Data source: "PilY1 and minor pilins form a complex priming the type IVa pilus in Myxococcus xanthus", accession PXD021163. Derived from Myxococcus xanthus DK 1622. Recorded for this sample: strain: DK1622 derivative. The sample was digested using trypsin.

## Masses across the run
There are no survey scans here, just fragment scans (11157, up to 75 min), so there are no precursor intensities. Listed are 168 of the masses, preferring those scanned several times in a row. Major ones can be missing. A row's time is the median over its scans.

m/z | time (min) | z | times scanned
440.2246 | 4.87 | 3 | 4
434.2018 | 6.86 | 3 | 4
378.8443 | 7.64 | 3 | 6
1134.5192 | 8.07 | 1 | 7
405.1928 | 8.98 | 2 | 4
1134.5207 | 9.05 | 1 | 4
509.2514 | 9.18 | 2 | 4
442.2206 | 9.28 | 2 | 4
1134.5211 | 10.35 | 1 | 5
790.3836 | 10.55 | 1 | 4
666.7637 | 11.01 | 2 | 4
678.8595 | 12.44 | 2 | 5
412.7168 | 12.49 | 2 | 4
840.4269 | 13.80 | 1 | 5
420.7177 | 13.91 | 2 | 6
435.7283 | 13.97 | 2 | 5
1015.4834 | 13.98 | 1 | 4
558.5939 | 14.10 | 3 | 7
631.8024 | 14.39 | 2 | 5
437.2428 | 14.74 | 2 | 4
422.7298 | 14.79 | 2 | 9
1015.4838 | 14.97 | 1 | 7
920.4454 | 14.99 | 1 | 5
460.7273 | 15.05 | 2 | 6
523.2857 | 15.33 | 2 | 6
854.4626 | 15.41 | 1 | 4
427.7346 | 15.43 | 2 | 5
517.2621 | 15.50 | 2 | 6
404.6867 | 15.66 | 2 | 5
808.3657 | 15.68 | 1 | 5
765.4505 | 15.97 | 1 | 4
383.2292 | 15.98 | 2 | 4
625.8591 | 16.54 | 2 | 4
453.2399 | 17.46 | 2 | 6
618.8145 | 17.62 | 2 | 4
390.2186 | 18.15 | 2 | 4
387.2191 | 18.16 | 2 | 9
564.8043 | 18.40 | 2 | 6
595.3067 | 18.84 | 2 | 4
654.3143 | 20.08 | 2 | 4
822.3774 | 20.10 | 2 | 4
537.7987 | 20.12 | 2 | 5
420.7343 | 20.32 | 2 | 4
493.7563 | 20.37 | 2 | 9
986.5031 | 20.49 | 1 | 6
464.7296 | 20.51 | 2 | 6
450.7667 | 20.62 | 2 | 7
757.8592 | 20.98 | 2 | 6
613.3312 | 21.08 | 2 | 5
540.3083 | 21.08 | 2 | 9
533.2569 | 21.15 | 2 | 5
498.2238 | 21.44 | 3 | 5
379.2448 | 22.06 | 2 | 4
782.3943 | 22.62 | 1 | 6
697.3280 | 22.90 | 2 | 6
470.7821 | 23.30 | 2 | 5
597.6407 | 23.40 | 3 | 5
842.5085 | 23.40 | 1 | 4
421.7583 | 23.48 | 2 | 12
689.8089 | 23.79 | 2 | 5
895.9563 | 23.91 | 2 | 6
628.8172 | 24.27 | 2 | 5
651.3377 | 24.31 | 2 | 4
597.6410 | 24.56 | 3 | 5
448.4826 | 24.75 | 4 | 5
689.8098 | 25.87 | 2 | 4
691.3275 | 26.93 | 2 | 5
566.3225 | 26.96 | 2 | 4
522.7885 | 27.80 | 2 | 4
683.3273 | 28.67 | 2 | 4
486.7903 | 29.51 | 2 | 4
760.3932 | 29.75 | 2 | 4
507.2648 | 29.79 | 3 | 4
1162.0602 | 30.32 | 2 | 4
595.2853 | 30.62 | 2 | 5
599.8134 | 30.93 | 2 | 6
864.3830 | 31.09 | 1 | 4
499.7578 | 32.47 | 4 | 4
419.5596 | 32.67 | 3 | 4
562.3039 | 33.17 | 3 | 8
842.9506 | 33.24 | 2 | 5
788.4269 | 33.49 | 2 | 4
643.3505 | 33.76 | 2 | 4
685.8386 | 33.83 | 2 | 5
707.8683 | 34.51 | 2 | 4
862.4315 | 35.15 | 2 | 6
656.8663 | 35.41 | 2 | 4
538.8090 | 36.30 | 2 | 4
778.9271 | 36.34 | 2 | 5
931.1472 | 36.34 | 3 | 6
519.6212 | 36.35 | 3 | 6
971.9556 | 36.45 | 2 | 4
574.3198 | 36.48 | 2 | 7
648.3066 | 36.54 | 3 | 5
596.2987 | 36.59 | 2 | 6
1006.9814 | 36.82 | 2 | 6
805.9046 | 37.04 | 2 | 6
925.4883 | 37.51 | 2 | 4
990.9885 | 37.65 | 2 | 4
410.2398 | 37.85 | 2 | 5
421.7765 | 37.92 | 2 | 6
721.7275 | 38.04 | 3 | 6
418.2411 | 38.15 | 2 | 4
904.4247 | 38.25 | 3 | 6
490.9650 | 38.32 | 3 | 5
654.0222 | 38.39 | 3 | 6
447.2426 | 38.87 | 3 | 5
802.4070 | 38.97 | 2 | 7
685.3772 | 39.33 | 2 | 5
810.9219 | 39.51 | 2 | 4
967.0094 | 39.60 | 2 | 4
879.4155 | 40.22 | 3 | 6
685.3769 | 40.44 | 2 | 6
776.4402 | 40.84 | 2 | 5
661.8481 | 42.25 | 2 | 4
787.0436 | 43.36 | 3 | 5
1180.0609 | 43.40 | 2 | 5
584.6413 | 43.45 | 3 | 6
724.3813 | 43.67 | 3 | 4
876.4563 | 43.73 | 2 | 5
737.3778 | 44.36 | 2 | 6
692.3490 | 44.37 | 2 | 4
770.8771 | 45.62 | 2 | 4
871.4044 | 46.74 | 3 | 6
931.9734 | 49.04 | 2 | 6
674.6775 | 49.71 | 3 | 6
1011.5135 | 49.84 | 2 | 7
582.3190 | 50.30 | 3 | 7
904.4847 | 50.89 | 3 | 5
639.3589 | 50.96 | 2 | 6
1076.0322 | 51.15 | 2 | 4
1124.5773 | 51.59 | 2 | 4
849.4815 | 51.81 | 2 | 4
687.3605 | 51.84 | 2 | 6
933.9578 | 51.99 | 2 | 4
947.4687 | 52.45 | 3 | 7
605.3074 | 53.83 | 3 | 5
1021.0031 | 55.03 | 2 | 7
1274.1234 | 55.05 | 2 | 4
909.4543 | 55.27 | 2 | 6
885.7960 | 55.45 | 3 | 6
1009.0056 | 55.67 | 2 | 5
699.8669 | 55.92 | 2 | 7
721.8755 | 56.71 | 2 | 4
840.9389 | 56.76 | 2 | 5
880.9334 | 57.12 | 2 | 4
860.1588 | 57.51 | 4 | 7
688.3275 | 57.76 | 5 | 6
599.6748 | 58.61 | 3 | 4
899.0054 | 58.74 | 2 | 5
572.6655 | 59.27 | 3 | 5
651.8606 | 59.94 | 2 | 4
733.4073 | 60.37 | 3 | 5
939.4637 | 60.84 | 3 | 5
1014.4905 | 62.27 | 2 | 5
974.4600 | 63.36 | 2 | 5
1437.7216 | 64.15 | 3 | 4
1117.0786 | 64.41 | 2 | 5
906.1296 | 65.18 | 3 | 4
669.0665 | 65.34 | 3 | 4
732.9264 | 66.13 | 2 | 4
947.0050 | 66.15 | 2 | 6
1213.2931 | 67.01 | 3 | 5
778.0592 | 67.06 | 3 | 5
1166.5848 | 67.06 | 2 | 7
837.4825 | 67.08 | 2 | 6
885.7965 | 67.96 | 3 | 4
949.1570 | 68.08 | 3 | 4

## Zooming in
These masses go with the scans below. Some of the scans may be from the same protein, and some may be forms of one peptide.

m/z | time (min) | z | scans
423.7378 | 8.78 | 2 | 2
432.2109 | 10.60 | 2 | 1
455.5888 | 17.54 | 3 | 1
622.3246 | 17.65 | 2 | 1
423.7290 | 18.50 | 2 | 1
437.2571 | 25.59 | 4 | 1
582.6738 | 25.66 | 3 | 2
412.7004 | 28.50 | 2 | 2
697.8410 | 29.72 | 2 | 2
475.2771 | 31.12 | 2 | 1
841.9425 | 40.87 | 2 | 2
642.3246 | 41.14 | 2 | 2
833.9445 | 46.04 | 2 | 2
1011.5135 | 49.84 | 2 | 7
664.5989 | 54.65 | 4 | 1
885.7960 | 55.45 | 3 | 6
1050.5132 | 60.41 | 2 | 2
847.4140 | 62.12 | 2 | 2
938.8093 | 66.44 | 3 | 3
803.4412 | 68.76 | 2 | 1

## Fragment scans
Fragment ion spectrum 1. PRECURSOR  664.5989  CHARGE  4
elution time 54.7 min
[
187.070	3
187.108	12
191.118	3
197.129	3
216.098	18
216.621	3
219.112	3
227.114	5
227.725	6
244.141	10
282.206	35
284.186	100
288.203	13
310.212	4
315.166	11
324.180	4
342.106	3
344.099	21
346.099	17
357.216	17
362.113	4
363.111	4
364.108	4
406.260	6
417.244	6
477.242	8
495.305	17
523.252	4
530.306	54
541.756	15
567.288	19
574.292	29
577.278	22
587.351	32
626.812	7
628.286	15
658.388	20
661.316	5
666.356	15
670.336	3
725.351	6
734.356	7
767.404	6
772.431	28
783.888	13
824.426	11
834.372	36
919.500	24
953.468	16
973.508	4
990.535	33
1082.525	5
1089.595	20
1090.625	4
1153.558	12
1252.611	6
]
Best match: SRPPEVTGEEAVSQVVAFNAGLELR (prob. 0.99)
Peak identities:
| m/z | ion |
|---|---|
| 187.070 | int(GE) |
| 187.108 | int(VS) |
| 191.118 | int(AF-CO) |
| 216.098 | int(SQ) |
| 219.112 | int(AF) |
| 227.114 | b2-NH3 |
| 244.141 | b2 |
| 288.203 | y2 |
| 315.166 | int(VSQ) |
| 417.244 | y3 |
| 477.242 | b9++ |
| 541.756 | b10++ |
| 567.288 | b5 |
| 577.278 | b11++ |
| 587.351 | y5 |
| 626.812 | b12++ |
| 658.388 | y6 |
| 661.316 | b13-H2O++ |
| 666.356 | b6 |
| 725.351 | b14-H2O++ |
| 734.356 | b14++ |
| 767.404 | b7 |
| 772.431 | y7 |
| 783.888 | b15++ |
| 824.426 | b8 |
| 919.500 | y8 |
| 953.468 | b9 |
| 973.508 | y9-NH3 |
| 990.535 | y9 |
| 1089.595 | y10 |
| 1153.558 | b11 |
| 1252.611 | b12 |

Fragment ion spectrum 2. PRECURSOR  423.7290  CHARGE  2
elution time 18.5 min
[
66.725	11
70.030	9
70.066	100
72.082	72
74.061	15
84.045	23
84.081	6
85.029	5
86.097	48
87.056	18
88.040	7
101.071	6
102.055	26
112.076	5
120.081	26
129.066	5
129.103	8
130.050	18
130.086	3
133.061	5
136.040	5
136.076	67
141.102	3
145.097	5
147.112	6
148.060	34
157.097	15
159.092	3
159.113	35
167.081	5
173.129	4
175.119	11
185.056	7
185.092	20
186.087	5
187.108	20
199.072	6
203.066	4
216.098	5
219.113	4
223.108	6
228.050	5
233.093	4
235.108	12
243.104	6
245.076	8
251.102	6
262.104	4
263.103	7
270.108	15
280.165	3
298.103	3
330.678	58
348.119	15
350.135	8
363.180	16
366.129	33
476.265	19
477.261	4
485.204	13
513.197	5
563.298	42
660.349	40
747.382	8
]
Best match: VSPSLGMR (prob. 0.99)
Peak identities:
| m/z | ion |
|---|---|
| 70.066 | imm P |
| 72.082 | imm V |
| 86.097 | imm L/I |
| 157.097 | int(SP-CO) |
| 159.113 | a2 |
| 167.081 | int(SP-H2O) |
| 175.119 | y1 |
| 185.092 | int(SP) |
| 187.108 | b2 |
| 330.678 | y6++ |
| 363.180 | y3 |
| 476.265 | y4 |
| 563.298 | y5 |
| 660.349 | y6 |
| 747.382 | y7 |

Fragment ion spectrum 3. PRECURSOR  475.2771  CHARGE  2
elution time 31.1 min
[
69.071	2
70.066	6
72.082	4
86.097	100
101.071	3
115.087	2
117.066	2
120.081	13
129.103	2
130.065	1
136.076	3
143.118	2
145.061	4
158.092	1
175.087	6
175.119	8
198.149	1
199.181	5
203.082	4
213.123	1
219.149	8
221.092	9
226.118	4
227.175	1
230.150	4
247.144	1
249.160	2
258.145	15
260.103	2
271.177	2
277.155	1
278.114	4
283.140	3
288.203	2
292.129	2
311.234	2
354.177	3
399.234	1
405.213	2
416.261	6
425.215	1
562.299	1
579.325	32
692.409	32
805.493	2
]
Best match: SGIIYQLR (prob. 0.99)
Peak identities:
| m/z | ion |
|---|---|
| 86.097 | imm L/I |
| 101.071 | imm Q |
| 117.066 | a2 |
| 136.076 | imm Y |
| 145.061 | b2 |
| 158.092 | y1-NH3 |
| 175.119 | y1 |
| 199.181 | int(II-CO) |
| 227.175 | int(II) |
| 230.150 | a3 |
| 249.160 | int(IY-CO) |
| 258.145 | b3 |
| 271.177 | y2-NH3 |
| 277.155 | int(IY) |
| 288.203 | y2 |
| 292.129 | int(YQ) |
| 399.234 | y3-NH3 |
| 405.213 | int(IYQ) |
| 416.261 | y3 |
| 562.299 | y4-NH3 |
| 579.325 | y4 |
| 692.409 | y5 |
| 805.493 | y6 |

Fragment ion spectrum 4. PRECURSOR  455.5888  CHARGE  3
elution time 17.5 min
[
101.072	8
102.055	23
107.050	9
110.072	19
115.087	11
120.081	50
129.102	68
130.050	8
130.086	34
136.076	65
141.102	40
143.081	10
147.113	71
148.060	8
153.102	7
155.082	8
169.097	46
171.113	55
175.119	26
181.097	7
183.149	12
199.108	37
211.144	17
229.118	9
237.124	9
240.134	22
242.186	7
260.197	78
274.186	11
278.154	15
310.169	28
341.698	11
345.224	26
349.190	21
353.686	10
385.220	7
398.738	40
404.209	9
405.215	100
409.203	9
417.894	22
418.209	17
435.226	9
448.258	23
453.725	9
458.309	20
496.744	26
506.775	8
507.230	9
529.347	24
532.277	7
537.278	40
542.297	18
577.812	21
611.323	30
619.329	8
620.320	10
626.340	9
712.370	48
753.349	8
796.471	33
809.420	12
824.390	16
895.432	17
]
Best match: IPAATDPARPDLK (prob. 0.99)
Peak identities:
| m/z | ion |
|---|---|
| 129.102 | y1-H2O |
| 130.086 | y1-NH3 |
| 147.113 | y1 |
| 183.149 | a2 |
| 211.144 | b2 |
| 240.134 | int(PAA) |
| 242.186 | y2-H2O |
| 260.197 | y2 |
| 341.698 | y6-NH3++ |
| 398.738 | y7++ |
| 417.894 | y12+++ |
| 506.775 | y9++ |
| 537.278 | int(PARPD) |
| 542.297 | y10++ |
| 577.812 | y11++ |
| 626.340 | y12++ |
| 796.471 | y7 |
Further peaks fit a co-eluting peptide: TPTYVAMK (2+), giving b2 199.108, y2 278.154, y3 349.190, y4 448.258, y5 611.323, y6 712.370, y7 809.420

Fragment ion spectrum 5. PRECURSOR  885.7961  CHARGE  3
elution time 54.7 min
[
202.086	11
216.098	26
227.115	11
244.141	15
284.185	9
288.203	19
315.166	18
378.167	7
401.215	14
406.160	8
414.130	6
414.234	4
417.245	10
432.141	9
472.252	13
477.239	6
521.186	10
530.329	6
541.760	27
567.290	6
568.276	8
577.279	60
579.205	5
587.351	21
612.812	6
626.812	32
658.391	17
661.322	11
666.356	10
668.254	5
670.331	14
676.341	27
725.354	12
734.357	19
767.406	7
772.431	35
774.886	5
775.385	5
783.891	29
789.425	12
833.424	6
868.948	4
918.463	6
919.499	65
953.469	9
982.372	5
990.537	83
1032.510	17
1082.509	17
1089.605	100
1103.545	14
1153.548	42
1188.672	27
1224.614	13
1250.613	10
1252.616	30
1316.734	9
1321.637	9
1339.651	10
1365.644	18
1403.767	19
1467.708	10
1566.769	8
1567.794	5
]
Same neutral mass as scan 1, at another charge and at about the same time. The peaks in common include that scan's y2, y3, y5, y6, y7, y8, y9 and y10.
Best match: SRPPEVTGEEAVSQVVAFNAGLELR (prob. 0.99)
Peak identities:
| m/z | ion |
|---|---|
| 216.098 | int(SQ) |
| 227.115 | b2-NH3 |
| 244.141 | b2 |
| 288.203 | y2 |
| 315.166 | int(VSQ) |
| 414.234 | int(VSQV) |
| 417.245 | y3 |
| 477.239 | b9++ |
| 530.329 | y4 |
| 541.760 | b10++ |
| 567.290 | b5 |
| 568.276 | b11-H2O++ |
| 577.279 | b11++ |
| 587.351 | y5 |
| 626.812 | b12++ |
| 658.391 | y6 |
| 661.322 | b13-H2O++ |
| 666.356 | b6 |
| 670.331 | b13++ |
| 725.354 | b14-H2O++ |
| 734.357 | b14++ |
| 767.406 | b7 |
| 772.431 | y7 |
| 774.886 | b15-H2O++ |
| 775.385 | b15-NH3++ |
| 783.891 | b15++ |
| 833.424 | b16++ |
| 868.948 | b17++ |
| 919.499 | y8 |
| 953.469 | b9 |
| 990.537 | y9 |
| 1082.509 | b10 |
| 1089.605 | y10 |
| 1153.548 | b11 |
| 1188.672 | y11 |
| 1224.614 | a12 |
| 1252.616 | b12 |
| 1316.734 | y12 |
| 1321.637 | b13-H2O |
| 1339.651 | b13 |
| 1403.767 | y13 |
| 1467.708 | b14 |
| 1566.769 | b15 |

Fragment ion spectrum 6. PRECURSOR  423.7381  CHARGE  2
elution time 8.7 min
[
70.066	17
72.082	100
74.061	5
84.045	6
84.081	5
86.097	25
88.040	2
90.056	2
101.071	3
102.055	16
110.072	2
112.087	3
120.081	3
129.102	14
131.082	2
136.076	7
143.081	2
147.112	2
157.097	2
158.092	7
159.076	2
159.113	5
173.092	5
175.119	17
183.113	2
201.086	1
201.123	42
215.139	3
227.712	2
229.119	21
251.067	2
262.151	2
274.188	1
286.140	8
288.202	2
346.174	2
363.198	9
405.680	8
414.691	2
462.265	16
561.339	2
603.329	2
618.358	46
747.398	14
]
Best match: VEGVVTSR (prob. 0.99)
Peak identities:
| m/z | ion |
|---|---|
| 72.082 | imm V |
| 74.061 | imm T |
| 84.045 | imm E-H2O |
| 102.055 | imm E |
| 112.087 | imm R-NH3 |
| 129.102 | int(GV-CO) |
| 157.097 | int(GV) |
| 158.092 | y1-NH3 |
| 175.119 | y1 |
| 201.123 | a2 |
| 229.119 | b2 |
| 262.151 | y2 |
| 286.140 | b3 |
| 346.174 | y3-NH3 |
| 363.198 | y3 |
| 462.265 | y4 |
| 561.339 | y5 |
| 618.358 | y6 |
| 747.398 | y7 |

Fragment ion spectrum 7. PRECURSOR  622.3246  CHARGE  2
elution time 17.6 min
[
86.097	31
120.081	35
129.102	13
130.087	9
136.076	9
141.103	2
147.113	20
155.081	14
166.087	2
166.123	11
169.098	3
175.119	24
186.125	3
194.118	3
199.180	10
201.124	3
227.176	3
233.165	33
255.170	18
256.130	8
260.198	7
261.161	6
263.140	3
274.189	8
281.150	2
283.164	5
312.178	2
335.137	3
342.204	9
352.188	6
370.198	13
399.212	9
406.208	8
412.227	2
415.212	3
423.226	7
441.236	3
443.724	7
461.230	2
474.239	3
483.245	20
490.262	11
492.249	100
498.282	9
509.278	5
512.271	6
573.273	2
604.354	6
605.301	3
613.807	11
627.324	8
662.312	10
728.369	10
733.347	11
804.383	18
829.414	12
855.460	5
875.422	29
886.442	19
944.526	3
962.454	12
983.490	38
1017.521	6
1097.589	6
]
Best match: FLPGTTEVSHR (prob. 0.99)
Peak identities:
| m/z | ion |
|---|---|
| 86.097 | imm L/I |
| 120.081 | imm F |
| 155.081 | int(PG) |
| 175.119 | y1 |
| 233.165 | a2 |
| 256.130 | int(PGT) |
| 261.161 | b2 |
| 312.178 | y2 |
| 399.212 | y3 |
| 406.208 | y7-H2O++ |
| 415.212 | y7++ |
| 443.724 | y8++ |
| 483.245 | y9-H2O++ |
| 492.249 | y9++ |
| 498.282 | y4 |
| 613.807 | p-NH3++ |
| 627.324 | y5 |
| 728.369 | y6 |
| 829.414 | y7 |
| 886.442 | y8 |
| 983.490 | y9 |

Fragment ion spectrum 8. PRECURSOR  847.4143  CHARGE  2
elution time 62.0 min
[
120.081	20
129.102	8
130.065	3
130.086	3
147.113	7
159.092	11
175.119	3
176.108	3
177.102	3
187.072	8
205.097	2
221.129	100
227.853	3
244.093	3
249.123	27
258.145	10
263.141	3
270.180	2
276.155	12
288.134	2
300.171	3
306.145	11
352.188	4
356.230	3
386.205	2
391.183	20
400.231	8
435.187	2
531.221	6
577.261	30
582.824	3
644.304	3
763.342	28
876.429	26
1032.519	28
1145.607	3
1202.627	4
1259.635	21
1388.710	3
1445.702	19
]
Best match: TFGEGGLGVLWWDEK (prob. 0.99)
Peak identities:
| m/z | ion |
|---|---|
| 120.081 | imm F |
| 129.102 | y1-H2O |
| 130.086 | y1-NH3 |
| 147.113 | y1 |
| 159.092 | imm W |
| 177.102 | int(FG-CO) |
| 187.072 | int(GE) |
| 205.097 | int(FG) |
| 221.129 | a2 |
| 244.093 | int(GEG) |
| 249.123 | b2 |
| 258.145 | y2-H2O |
| 270.180 | int(LGV) |
| 276.155 | y2 |
| 288.134 | b3-H2O |
| 300.171 | int(LW) |
| 306.145 | b3 |
| 391.183 | y3 |
| 435.187 | b4 |
| 531.221 | b6-H2O |
| 577.261 | y4 |
| 644.304 | b7-H2O |
| 763.342 | y5 |
| 876.429 | y6 |
| 1032.519 | y8 |
| 1145.607 | y9 |
| 1202.627 | y10 |
| 1259.635 | y11 |
| 1388.710 | y12 |
| 1445.702 | y13 |

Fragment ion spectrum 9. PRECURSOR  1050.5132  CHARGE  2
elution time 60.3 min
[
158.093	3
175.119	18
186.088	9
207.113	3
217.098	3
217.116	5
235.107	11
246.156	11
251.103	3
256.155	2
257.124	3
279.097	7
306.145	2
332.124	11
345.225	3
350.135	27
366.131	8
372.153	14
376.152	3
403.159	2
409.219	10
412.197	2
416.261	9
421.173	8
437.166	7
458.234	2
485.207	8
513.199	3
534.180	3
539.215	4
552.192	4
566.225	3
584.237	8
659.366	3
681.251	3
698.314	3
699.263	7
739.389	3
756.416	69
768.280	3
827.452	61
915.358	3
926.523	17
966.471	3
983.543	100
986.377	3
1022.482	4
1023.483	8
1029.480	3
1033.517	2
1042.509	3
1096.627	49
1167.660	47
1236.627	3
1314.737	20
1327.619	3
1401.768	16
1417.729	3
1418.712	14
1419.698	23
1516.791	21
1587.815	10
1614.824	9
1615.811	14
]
Best match: FSDYADSFALGVAPGWAVAR (prob. 0.99)
Peak identities:
| m/z | ion |
|---|---|
| 158.093 | y1-NH3 |
| 175.119 | y1 |
| 207.113 | a2 |
| 217.098 | b2-H2O |
| 235.107 | b2 |
| 246.156 | y2 |
| 251.103 | int(DY-CO) |
| 279.097 | int(DY) |
| 306.145 | int(SFA) |
| 332.124 | b3-H2O |
| 345.225 | y3 |
| 350.135 | b3 |
| 366.131 | int(SDY) |
| 412.197 | int(APGW) |
| 416.261 | y4 |
| 421.173 | int(ADSF) |
| 437.166 | int(SDYA) |
| 485.207 | a4 |
| 513.199 | b4 |
| 566.225 | b5-H2O |
| 584.237 | b5 |
| 659.366 | y6 |
| 681.251 | b6-H2O |
| 699.263 | b6 |
| 739.389 | y7-NH3 |
| 756.416 | y7 |
| 768.280 | b7-H2O |
| 827.452 | y8 |
| 915.358 | b8-H2O |
| 926.523 | y9 |
| 983.543 | y10 |
| 1096.627 | y11 |
| 1167.660 | y12 |
| 1314.737 | y13 |
| 1401.768 | y14 |
| 1516.791 | y15 |
| 1587.815 | y16 |

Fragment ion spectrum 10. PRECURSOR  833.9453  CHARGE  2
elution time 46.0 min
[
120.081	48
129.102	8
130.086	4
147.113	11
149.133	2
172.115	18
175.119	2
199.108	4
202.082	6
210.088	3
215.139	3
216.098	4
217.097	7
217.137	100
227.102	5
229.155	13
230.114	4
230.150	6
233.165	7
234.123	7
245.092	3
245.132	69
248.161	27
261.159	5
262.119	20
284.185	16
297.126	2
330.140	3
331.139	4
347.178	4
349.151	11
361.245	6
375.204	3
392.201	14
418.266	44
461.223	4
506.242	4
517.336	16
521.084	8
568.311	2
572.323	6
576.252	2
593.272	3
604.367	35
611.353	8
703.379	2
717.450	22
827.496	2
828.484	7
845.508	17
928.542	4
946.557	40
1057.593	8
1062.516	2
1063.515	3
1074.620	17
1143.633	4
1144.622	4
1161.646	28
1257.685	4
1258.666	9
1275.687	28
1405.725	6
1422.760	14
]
Best match: MLFNSQTQLSVGLTK (prob. 0.99)
Peak identities:
| m/z | ion |
|---|---|
| 120.081 | imm F |
| 129.102 | y1-H2O |
| 130.086 | y1-NH3 |
| 147.113 | y1 |
| 202.082 | int(NS) |
| 215.139 | int(LT) |
| 216.098 | int(SQ) |
| 217.137 | a2 |
| 230.114 | int(QT) |
| 230.150 | y2-H2O |
| 233.165 | int(LF-CO) |
| 234.123 | int(FN-CO) |
| 245.132 | b2 |
| 248.161 | y2 |
| 261.159 | int(LF) |
| 262.119 | int(FN) |
| 330.140 | int(NSQ) |
| 331.139 | int(FNS-H2O) |
| 349.151 | int(FNS) |
| 361.245 | y3 |
| 375.204 | int(LFN) |
| 392.201 | b3 |
| 418.266 | y4 |
| 506.242 | b4 |
| 517.336 | y5 |
| 572.323 | y11-H2O++ |
| 576.252 | b5-NH3 |
| 593.272 | b5 |
| 604.367 | y6 |
| 717.450 | y7 |
| 827.496 | y8-H2O |
| 828.484 | y8-NH3 |
| 845.508 | y8 |
| 928.542 | y9-H2O |
| 946.557 | y9 |
| 1057.593 | y10-NH3 |
| 1063.515 | b9 |
| 1074.620 | y10 |
| 1143.633 | y11-H2O |
| 1144.622 | y11-NH3 |
| 1161.646 | y11 |
| 1257.685 | y12-H2O |
| 1258.666 | y12-NH3 |
| 1275.687 | y12 |
| 1405.725 | y13-NH3 |
| 1422.760 | y13 |

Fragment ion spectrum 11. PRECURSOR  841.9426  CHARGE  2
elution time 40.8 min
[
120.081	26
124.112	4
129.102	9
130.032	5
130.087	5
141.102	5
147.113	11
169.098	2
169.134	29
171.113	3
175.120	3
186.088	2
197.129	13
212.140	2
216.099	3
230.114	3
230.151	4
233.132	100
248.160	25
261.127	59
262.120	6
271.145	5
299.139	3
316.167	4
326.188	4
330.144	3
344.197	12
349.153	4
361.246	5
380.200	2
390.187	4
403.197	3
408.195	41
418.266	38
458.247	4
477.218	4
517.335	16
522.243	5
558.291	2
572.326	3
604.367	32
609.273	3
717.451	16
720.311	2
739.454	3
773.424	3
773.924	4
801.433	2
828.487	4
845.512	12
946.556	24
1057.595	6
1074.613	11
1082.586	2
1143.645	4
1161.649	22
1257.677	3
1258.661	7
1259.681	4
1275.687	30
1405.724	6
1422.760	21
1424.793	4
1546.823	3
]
Relative to scan 10, this peptide measures about 15.99 Da heavier. The peaks in common include that scan's y6, y7, y8, y9, y10, y11, y12 and y13. Shifted by that mass: that scan's b2 to 261.127, b3 to 408.195, b4 to 522.243, b5 to 609.273.
Best match: M(ox)LFNSQTQLSVGLTK (prob. 0.99)
Peak identities:
| m/z | ion |
|---|---|
| 120.081 | imm F |
| 129.102 | y1-H2O |
| 130.087 | y1-NH3 |
| 147.113 | y1 |
| 171.113 | int(GL) |
| 197.129 | b2-CH4SO |
| 216.099 | int(SQ) |
| 230.114 | int(QT) |
| 230.151 | y2-H2O |
| 233.132 | a2 |
| 248.160 | y2 |
| 261.127 | b2 |
| 262.120 | int(FN) |
| 330.144 | int(NSQ) |
| 344.197 | b3-CH4SO |
| 349.153 | int(FNS) |
| 361.246 | y3 |
| 380.200 | a3 |
| 390.187 | b3-H2O |
| 408.195 | b3 |
| 418.266 | y4 |
| 517.335 | y5 |
| 522.243 | b4 |
| 572.326 | y11-H2O++ |
| 604.367 | y6 |
| 609.273 | b5 |
| 717.451 | y7 |
| 828.487 | y8-NH3 |
| 845.512 | y8 |
| 946.556 | y9 |
| 1057.595 | y10-NH3 |
| 1074.613 | y10 |
| 1143.645 | y11-H2O |
| 1161.649 | y11 |
| 1257.677 | y12-H2O |
| 1258.661 | y12-NH3 |
| 1275.687 | y12 |
| 1405.724 | y13-NH3 |
| 1422.760 | y13 |

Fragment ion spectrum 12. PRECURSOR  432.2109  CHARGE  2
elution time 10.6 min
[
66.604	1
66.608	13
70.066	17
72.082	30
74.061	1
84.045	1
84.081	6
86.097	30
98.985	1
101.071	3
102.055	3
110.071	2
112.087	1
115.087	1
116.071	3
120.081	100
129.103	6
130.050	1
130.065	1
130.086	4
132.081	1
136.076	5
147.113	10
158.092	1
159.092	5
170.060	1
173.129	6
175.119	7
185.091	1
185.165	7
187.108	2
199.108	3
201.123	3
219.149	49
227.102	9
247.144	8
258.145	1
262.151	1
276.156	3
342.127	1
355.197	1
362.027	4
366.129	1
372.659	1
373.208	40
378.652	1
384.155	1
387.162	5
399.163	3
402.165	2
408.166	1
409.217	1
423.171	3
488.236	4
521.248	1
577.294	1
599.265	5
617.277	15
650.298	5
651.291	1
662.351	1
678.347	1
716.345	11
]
Best match: FVEDPEK (prob. 0.99)
Peak identities:
| m/z | ion |
|---|---|
| 70.066 | imm P |
| 72.082 | imm V |
| 84.045 | imm E-H2O |
| 84.081 | imm K-NH3 |
| 102.055 | imm E |
| 120.081 | imm F |
| 129.103 | y1-H2O |
| 130.086 | y1-NH3 |
| 147.113 | y1 |
| 199.108 | int(PE-CO) |
| 219.149 | a2 |
| 227.102 | int(PE) |
| 247.144 | b2 |
| 258.145 | y2-H2O |
| 276.156 | y2 |
| 342.127 | int(EDP) |
| 355.197 | y3-H2O |
| 373.208 | y3 |
| 488.236 | y4 |
| 599.265 | y5-H2O |
| 617.277 | y5 |
| 716.345 | y6 |

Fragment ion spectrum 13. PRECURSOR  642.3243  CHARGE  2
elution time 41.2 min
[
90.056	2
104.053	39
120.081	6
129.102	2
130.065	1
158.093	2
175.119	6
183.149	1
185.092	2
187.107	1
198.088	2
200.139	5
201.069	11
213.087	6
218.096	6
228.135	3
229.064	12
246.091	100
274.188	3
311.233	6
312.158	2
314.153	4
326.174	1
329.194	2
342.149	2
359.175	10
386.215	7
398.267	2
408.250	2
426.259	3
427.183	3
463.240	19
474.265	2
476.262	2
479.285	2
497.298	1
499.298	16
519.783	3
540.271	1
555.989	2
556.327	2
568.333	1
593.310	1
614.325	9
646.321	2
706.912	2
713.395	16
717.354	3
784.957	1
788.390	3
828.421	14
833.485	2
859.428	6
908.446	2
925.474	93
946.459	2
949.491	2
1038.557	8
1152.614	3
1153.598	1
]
Best match: MNLPDVDLGGPR (prob. 0.99)
Peak identities:
| m/z | ion |
|---|---|
| 104.053 | imm M |
| 158.093 | y1-NH3 |
| 175.119 | y1 |
| 185.092 | int(PD-CO) |
| 200.139 | int(NL-CO) |
| 213.087 | int(PD) |
| 218.096 | a2 |
| 228.135 | int(NL) |
| 229.064 | b2-NH3 |
| 246.091 | b2 |
| 312.158 | int(PDV) |
| 326.174 | int(LPD) |
| 329.194 | y3 |
| 342.149 | b3-NH3 |
| 359.175 | b3 |
| 386.215 | y4 |
| 427.183 | int(PDVD) |
| 463.240 | y9++ |
| 499.298 | y5 |
| 519.783 | y10++ |
| 540.271 | int(PDVDL) |
| 614.325 | y6 |
| 713.395 | y7 |
| 828.421 | y8 |
| 908.446 | y9-NH3 |
| 925.474 | y9 |
| 1038.557 | y10 |

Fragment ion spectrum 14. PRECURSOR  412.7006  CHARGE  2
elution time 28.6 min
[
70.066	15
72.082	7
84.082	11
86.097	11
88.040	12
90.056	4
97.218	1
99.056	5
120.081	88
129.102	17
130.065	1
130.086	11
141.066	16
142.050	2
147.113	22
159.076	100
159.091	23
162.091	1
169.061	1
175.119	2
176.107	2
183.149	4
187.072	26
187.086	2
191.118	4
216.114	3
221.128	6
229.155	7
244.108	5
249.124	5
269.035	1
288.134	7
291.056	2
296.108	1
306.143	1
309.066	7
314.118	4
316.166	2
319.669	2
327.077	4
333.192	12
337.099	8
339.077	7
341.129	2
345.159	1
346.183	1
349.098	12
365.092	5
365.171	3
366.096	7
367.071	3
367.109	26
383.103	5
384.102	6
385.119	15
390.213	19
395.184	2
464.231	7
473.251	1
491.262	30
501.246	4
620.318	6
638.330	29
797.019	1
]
Best match: DAFTGWK (prob. 0.99)
Peak identities:
| m/z | ion |
|---|---|
| 84.082 | imm K-NH3 |
| 88.040 | a1 |
| 120.081 | imm F |
| 129.102 | y1-H2O |
| 130.086 | y1-NH3 |
| 147.113 | y1 |
| 159.076 | a2 |
| 159.091 | imm W |
| 169.061 | b2-H2O |
| 187.072 | b2 |
| 216.114 | int(GW-CO) |
| 221.128 | int(FT-CO) |
| 244.108 | int(GW) |
| 249.124 | int(FT) |
| 306.143 | a3 |
| 316.166 | y2-NH3 |
| 319.669 | y5++ |
| 333.192 | y2 |
| 345.159 | int(TGW) |
| 346.183 | y6-H2O++ |
| 390.213 | y3 |
| 473.251 | y4-H2O |
| 491.262 | y4 |
| 620.318 | y5-H2O |
| 638.330 | y5 |

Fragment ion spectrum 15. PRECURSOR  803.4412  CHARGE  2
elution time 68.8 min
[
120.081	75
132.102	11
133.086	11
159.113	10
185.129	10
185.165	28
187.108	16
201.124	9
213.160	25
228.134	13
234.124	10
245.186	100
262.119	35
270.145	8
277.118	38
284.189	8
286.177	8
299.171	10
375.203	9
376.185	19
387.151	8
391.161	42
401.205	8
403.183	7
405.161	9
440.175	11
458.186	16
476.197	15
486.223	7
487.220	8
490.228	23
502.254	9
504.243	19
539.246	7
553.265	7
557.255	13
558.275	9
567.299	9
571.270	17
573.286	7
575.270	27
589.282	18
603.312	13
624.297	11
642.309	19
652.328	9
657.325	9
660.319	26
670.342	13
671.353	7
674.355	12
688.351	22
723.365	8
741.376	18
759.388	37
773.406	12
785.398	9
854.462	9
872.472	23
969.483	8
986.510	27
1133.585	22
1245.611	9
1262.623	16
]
Best match: VSTDTALALNFEVLL (prob. 0.99)
Peak identities:
| m/z | ion |
|---|---|
| 120.081 | imm F |
| 132.102 | y1 |
| 159.113 | a2 |
| 185.129 | int(AL) |
| 185.165 | int(VL-CO) |
| 187.108 | b2 |
| 213.160 | int(VL) |
| 228.134 | int(LN) |
| 234.124 | int(NF-CO) |
| 245.186 | y2 |
| 262.119 | int(NF) |
| 270.145 | b3-H2O |
| 277.118 | int(FE) |
| 286.177 | int(TAL) |
| 299.171 | int(ALN) |
| 375.203 | int(LNF) |
| 376.185 | int(FEV) |
| 391.161 | int(NFE) |
| 401.205 | int(DTAL) |
| 403.183 | b4 |
| 405.161 | int(STDT) |
| 486.223 | b5-H2O |
| 490.228 | int(NFEV) |
| 504.243 | int(LNFE) |
| 557.255 | b6-H2O |
| 575.270 | b6 |
| 670.342 | b7-H2O |
| 688.351 | b7 |
| 741.376 | b8-H2O |
| 759.388 | b8 |
| 854.462 | b9-H2O |
| 872.472 | b9 |
| 969.483 | b10-NH3 |
| 986.510 | b10 |
| 1133.585 | b11 |
| 1245.611 | b12-NH3 |
| 1262.623 | b12 |

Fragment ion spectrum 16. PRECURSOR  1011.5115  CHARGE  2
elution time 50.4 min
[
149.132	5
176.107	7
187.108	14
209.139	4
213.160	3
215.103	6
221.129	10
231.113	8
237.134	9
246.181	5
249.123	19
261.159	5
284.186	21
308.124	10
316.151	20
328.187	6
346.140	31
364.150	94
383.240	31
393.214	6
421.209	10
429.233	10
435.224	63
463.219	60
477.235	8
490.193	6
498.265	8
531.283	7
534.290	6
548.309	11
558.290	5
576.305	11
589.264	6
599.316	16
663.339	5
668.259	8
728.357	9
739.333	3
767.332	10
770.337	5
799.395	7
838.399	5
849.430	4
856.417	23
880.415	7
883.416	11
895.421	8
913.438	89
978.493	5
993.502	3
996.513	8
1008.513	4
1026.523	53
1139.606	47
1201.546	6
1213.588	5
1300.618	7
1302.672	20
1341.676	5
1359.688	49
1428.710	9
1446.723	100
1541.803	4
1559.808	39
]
Best match: FTDVISGYLLGGAETDHVK (prob. 0.99)
Peak identities:
| m/z | ion |
|---|---|
| 187.108 | int(DV-CO) |
| 209.139 | int(HV-CO) |
| 213.160 | int(VI) |
| 215.103 | int(DV) |
| 221.129 | a2 |
| 231.113 | b2-H2O |
| 237.134 | int(HV) |
| 246.181 | y2 |
| 249.123 | b2 |
| 308.124 | int(SGY) |
| 316.151 | int(TDV) |
| 328.187 | int(DVI) |
| 346.140 | b3-H2O |
| 364.150 | b3 |
| 383.240 | y3 |
| 421.209 | int(ISGY) |
| 429.233 | int(TDVI) |
| 435.224 | a4 |
| 463.219 | b4 |
| 498.265 | y4 |
| 548.309 | a5 |
| 558.290 | b5-H2O |
| 576.305 | b5 |
| 599.316 | y5 |
| 663.339 | b6 |
| 728.357 | y6 |
| 799.395 | y7 |
| 838.399 | y8-H2O |
| 856.417 | y8 |
| 883.416 | b8 |
| 895.421 | y9-H2O |
| 913.438 | y9 |
| 978.493 | b9-H2O |
| 996.513 | b9 |
| 1008.513 | y10-H2O |
| 1026.523 | y10 |
| 1139.606 | y11 |
| 1302.672 | y12 |
| 1341.676 | y13-H2O |
| 1359.688 | y13 |
| 1428.710 | y14-H2O |
| 1446.723 | y14 |
| 1541.803 | y15-H2O |
| 1559.808 | y15 |

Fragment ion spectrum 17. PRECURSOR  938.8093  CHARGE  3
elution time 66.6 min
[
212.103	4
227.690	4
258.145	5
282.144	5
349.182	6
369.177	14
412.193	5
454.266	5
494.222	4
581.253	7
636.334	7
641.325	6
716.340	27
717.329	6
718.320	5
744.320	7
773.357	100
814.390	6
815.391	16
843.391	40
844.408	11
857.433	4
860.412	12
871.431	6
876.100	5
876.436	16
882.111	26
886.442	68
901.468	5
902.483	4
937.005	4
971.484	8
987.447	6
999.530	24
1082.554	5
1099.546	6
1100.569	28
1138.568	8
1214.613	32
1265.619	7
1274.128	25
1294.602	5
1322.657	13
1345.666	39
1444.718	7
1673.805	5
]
Best match: GLPPSSPDYVKQTVMNTLLGGYFSSR (prob. 0.99)
Peak identities:
| m/z | ion |
|---|---|
| 282.144 | int(PPS) |
| 349.182 | y3 |
| 369.177 | int(PPSS) |
| 581.253 | int(PPSSPD) |
| 636.334 | b7 |
| 716.340 | y6 |
| 773.357 | y7 |
| 882.111 | y24+++ |
| 886.442 | y8 |
| 901.468 | y16++ |
| 999.530 | y9 |
| 1082.554 | y10-H2O |
| 1100.569 | y10 |
| 1138.568 | y20++ |
| 1214.613 | y11 |
| 1265.619 | y23-NH3++ |
| 1274.128 | y23++ |
| 1322.657 | y24++ |
| 1345.666 | y12 |
| 1444.718 | y13 |
| 1673.805 | y15 |

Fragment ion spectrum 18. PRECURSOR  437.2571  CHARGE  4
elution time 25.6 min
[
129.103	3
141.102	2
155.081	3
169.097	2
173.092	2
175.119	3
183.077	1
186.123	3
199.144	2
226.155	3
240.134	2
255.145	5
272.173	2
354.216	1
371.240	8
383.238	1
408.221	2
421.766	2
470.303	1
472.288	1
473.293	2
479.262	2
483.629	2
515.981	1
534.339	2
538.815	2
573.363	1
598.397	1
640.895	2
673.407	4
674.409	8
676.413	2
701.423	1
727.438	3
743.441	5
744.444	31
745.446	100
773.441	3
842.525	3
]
Best match: EAPPAAAAPKPFKVPVR (prob. 0.99)
Peak identities:
| m/z | ion |
|---|---|
| 173.092 | a2 |
| 175.119 | y1 |
| 183.077 | b2-H2O |
| 186.123 | y3++ |
| 354.216 | y3-NH3 |
| 371.240 | y3 |
| 421.766 | y7++ |
| 470.303 | y4 |
| 483.629 | y14+++ |
| 515.981 | y15+++ |
| 534.339 | y9++ |
| 598.397 | y5 |
| 640.895 | y12++ |
| 676.413 | y13++ |
| 842.525 | y7 |

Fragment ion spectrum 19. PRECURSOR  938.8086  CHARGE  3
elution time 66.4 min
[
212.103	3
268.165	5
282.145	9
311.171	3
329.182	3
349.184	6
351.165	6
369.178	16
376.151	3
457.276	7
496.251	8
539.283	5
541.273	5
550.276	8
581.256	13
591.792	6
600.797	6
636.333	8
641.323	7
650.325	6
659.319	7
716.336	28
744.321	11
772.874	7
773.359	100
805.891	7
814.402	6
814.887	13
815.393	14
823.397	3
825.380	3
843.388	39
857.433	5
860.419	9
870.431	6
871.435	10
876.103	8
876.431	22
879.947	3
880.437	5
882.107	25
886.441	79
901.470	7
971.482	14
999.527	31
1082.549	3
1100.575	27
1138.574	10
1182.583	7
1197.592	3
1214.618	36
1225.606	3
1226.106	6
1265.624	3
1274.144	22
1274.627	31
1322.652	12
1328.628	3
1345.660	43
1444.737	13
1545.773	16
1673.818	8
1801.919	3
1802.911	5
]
Same precursor as scan 17 and at about the same time. Shared peaks include that scan's y12, y13, y15, y16++, y20++, y23++, y24++ and y24+++.
Best match: GLPPSSPDYVKQTVMNTLLGGYFSSR (prob. 0.99)
Peak identities:
| m/z | ion |
|---|---|
| 268.165 | b3 |
| 282.145 | int(PPS) |
| 311.171 | int(QTV-H2O) |
| 329.182 | int(QTV) |
| 349.184 | y3 |
| 369.178 | int(PPSS) |
| 376.151 | int(PDY) |
| 457.276 | int(VKQT) |
| 496.251 | y4 |
| 539.283 | b6 |
| 581.256 | int(PPSSPD) |
| 636.333 | b7 |
| 659.319 | y5 |
| 716.336 | y6 |
| 773.359 | y7 |
| 882.107 | y24+++ |
| 886.441 | y8 |
| 901.470 | y16++ |
| 999.527 | y9 |
| 1100.575 | y10 |
| 1138.574 | y20++ |
| 1197.592 | y11-NH3 |
| 1214.618 | y11 |
| 1225.606 | y22++ |
| 1226.106 | y22++ isotope |
| 1265.624 | y23-NH3++ |
| 1274.144 | y23++ |
| 1322.652 | y24++ |
| 1328.628 | y12-NH3 |
| 1345.660 | y12 |
| 1444.737 | y13 |
| 1545.773 | y14 |
| 1673.818 | y15 |
| 1801.919 | y16 |
| 1802.911 | y16 isotope |

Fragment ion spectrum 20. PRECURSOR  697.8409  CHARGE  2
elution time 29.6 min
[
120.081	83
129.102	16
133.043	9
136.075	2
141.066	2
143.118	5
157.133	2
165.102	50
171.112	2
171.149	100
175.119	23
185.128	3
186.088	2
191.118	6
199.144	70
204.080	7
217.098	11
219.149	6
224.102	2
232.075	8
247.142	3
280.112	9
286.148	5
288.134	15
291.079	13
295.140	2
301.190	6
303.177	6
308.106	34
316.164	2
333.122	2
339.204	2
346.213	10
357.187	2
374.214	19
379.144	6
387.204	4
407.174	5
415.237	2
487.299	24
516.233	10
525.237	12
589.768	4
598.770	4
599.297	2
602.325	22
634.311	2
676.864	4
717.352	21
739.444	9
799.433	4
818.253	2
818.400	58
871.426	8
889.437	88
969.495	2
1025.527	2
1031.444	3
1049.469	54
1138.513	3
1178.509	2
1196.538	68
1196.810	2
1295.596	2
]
Best match: VVFC(cam)ATDDIAQR (prob. 0.99)
Peak identities:
| m/z | ion |
|---|---|
| 120.081 | imm F |
| 133.043 | imm C(cam) |
| 157.133 | int(IA-CO) |
| 171.149 | a2 |
| 175.119 | y1 |
| 185.128 | int(IA) |
| 199.144 | b2 |
| 204.080 | int(C(cam)A-CO) |
| 219.149 | int(VF-CO) |
| 232.075 | int(C(cam)A) |
| 247.142 | int(VF) |
| 280.112 | int(FC(cam)-CO) |
| 286.148 | y2-NH3 |
| 303.177 | y2 |
| 308.106 | int(FC(cam)) |
| 333.122 | int(C(cam)AT) |
| 346.213 | b3 |
| 357.187 | y3-NH3 |
| 374.214 | y3 |
| 379.144 | int(FC(cam)A) |
| 407.174 | int(VFC(cam)) |
| 487.299 | y4 |
| 516.233 | y9-H2O++ |
| 525.237 | y9++ |
| 589.768 | y10-H2O++ |
| 598.770 | y10++ |
| 602.325 | y5 |
| 717.352 | y6 |
| 818.400 | y7 |
| 871.426 | y8-H2O |
| 889.437 | y8 |
| 1049.469 | y9 |
| 1196.538 | y10 |
| 1295.596 | y11 |

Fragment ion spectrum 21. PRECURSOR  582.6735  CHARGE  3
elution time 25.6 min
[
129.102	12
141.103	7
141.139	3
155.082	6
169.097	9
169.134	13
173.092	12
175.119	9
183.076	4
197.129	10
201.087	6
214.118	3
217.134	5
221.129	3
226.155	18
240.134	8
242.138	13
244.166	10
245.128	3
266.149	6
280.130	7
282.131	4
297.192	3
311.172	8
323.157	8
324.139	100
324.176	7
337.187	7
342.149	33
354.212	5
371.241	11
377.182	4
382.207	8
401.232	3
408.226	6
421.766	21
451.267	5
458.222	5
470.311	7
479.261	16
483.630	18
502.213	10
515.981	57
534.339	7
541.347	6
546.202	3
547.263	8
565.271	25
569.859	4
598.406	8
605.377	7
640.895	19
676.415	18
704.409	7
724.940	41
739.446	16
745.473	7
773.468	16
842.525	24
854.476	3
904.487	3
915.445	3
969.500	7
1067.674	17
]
The same neutral mass as scan 18, in a different charge state and at about the same time. The peaks in common include scan 18's y5, y7, y7++, y9++, y12++, y13++, y14+++ and y15+++.
Best match: EAPPAAAAPKPFKVPVR (prob. 0.99)
Peak identities:
| m/z | ion |
|---|---|
| 173.092 | a2 |
| 175.119 | y1 |
| 183.076 | b2-H2O |
| 201.087 | b2 |
| 214.118 | int(AAA) |
| 240.134 | int(PAA) |
| 266.149 | int(APP) |
| 280.130 | b3-H2O |
| 297.192 | int(APK) |
| 311.172 | int(PAAA) |
| 337.187 | int(APPA) |
| 354.212 | y3-NH3 |
| 371.241 | y3 |
| 377.182 | b4-H2O |
| 382.207 | int(PAAAA) |
| 408.226 | int(PPAAA) |
| 421.766 | y7++ |
| 470.311 | y4 |
| 479.261 | int(PPAAAA) |
| 483.630 | y14+++ |
| 515.981 | y15+++ |
| 534.339 | y9++ |
| 569.859 | y10++ |
| 598.406 | y5 |
| 605.377 | y11++ |
| 640.895 | y12++ |
| 676.415 | y13++ |
| 724.940 | y14++ |
| 745.473 | y6 |
| 773.468 | y15++ |
| 842.525 | y7 |
| 904.487 | b10 |
| 1067.674 | y9 |

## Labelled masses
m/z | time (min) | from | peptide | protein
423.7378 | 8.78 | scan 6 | VEGVVTSR | Organic solvent tolerance protein (Q1D8U8)
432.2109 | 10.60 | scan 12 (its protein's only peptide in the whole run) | FVEDPEK | ccmC (rests on one peptide)
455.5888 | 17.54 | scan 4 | IPAATDPARPDLK | Organic solvent tolerance protein (Q1D8U8)
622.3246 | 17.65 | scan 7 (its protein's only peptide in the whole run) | FLPGTTEVSHR | DUF2490 domain-containing protein (Q1DE02) (rests on one peptide)
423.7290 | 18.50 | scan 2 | VSPSLGMR | Organic solvent tolerance protein (Q1D8U8)
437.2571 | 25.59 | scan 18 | EAPPAAAAPKPFKVPVR | Peptidase, M16 (Pitrilysin) family (Q1DBU7)
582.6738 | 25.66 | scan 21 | EAPPAAAAPKPFKVPVR | Peptidase, M16 (Pitrilysin) family (Q1DBU7)
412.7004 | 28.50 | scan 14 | DAFTGWK | Peptidase, M16 (Pitrilysin) family (Q1DBU7)
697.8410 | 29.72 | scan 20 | VVFC(cam)ATDDIAQR | Long-chain-fatty-acid--CoA ligase (Q1D9B8)
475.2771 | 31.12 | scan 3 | SGIIYQLR | Peptidase, M16 (Pitrilysin) family (Q1DBU7)
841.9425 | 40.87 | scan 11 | M(ox)LFNSQTQLSVGLTK | DUF481 domain-containing protein (Q1CZE8)
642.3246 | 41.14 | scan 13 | MNLPDVDLGGPR | DUF481 domain-containing protein (Q1CZE8)
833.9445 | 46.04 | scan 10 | MLFNSQTQLSVGLTK | DUF481 domain-containing protein (Q1CZE8)
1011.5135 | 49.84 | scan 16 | FTDVISGYLLGGAETDHVK | DUF481 domain-containing protein (Q1CZE8)
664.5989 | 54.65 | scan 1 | SRPPEVTGEEAVSQVVAFNAGLELR | DUF481 domain-containing protein (Q1CZE8)
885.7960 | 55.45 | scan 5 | SRPPEVTGEEAVSQVVAFNAGLELR | DUF481 domain-containing protein (Q1CZE8)
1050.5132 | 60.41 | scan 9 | FSDYADSFALGVAPGWAVAR | Diacylglyceryl transferase (A0AAE6FUI8)
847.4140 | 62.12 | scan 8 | TFGEGGLGVLWWDEK | DUF481 domain-containing protein (Q1CZE8)
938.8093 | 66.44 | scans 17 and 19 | GLPPSSPDYVKQTVMNTLLGGYFSSR | Peptidase, M16 (Pitrilysin) family (Q1DBU7)
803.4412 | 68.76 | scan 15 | VSTDTALALNFEVLL | DUF481 domain-containing protein (Q1CZE8)

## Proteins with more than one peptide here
- Scans 1, 5, 8, 10, 11, 13, 15 and 16: 6 peptides of DUF481 domain-containing protein (MXAN_6090, Q1CZE8). These scans cover residues 142-166, 171-189, 195-209, 239-250, 281-295 and 316-330 of its 330 residues.
- Scans 2, 4 and 6: 3 peptides of Organic solvent tolerance protein (MXAN_2708, Q1D8U8). These scans cover residues 425-437, 544-551 and 847-854 of its 878 residues.
- Scans 3, 14, 17, 18, 19 and 21: 4 peptides of Peptidase, M16 (Pitrilysin) family (MXAN_1624, Q1DBU7). These scans cover residues 37-53, 253-259, 296-321 and 403-410 of its 473 residues.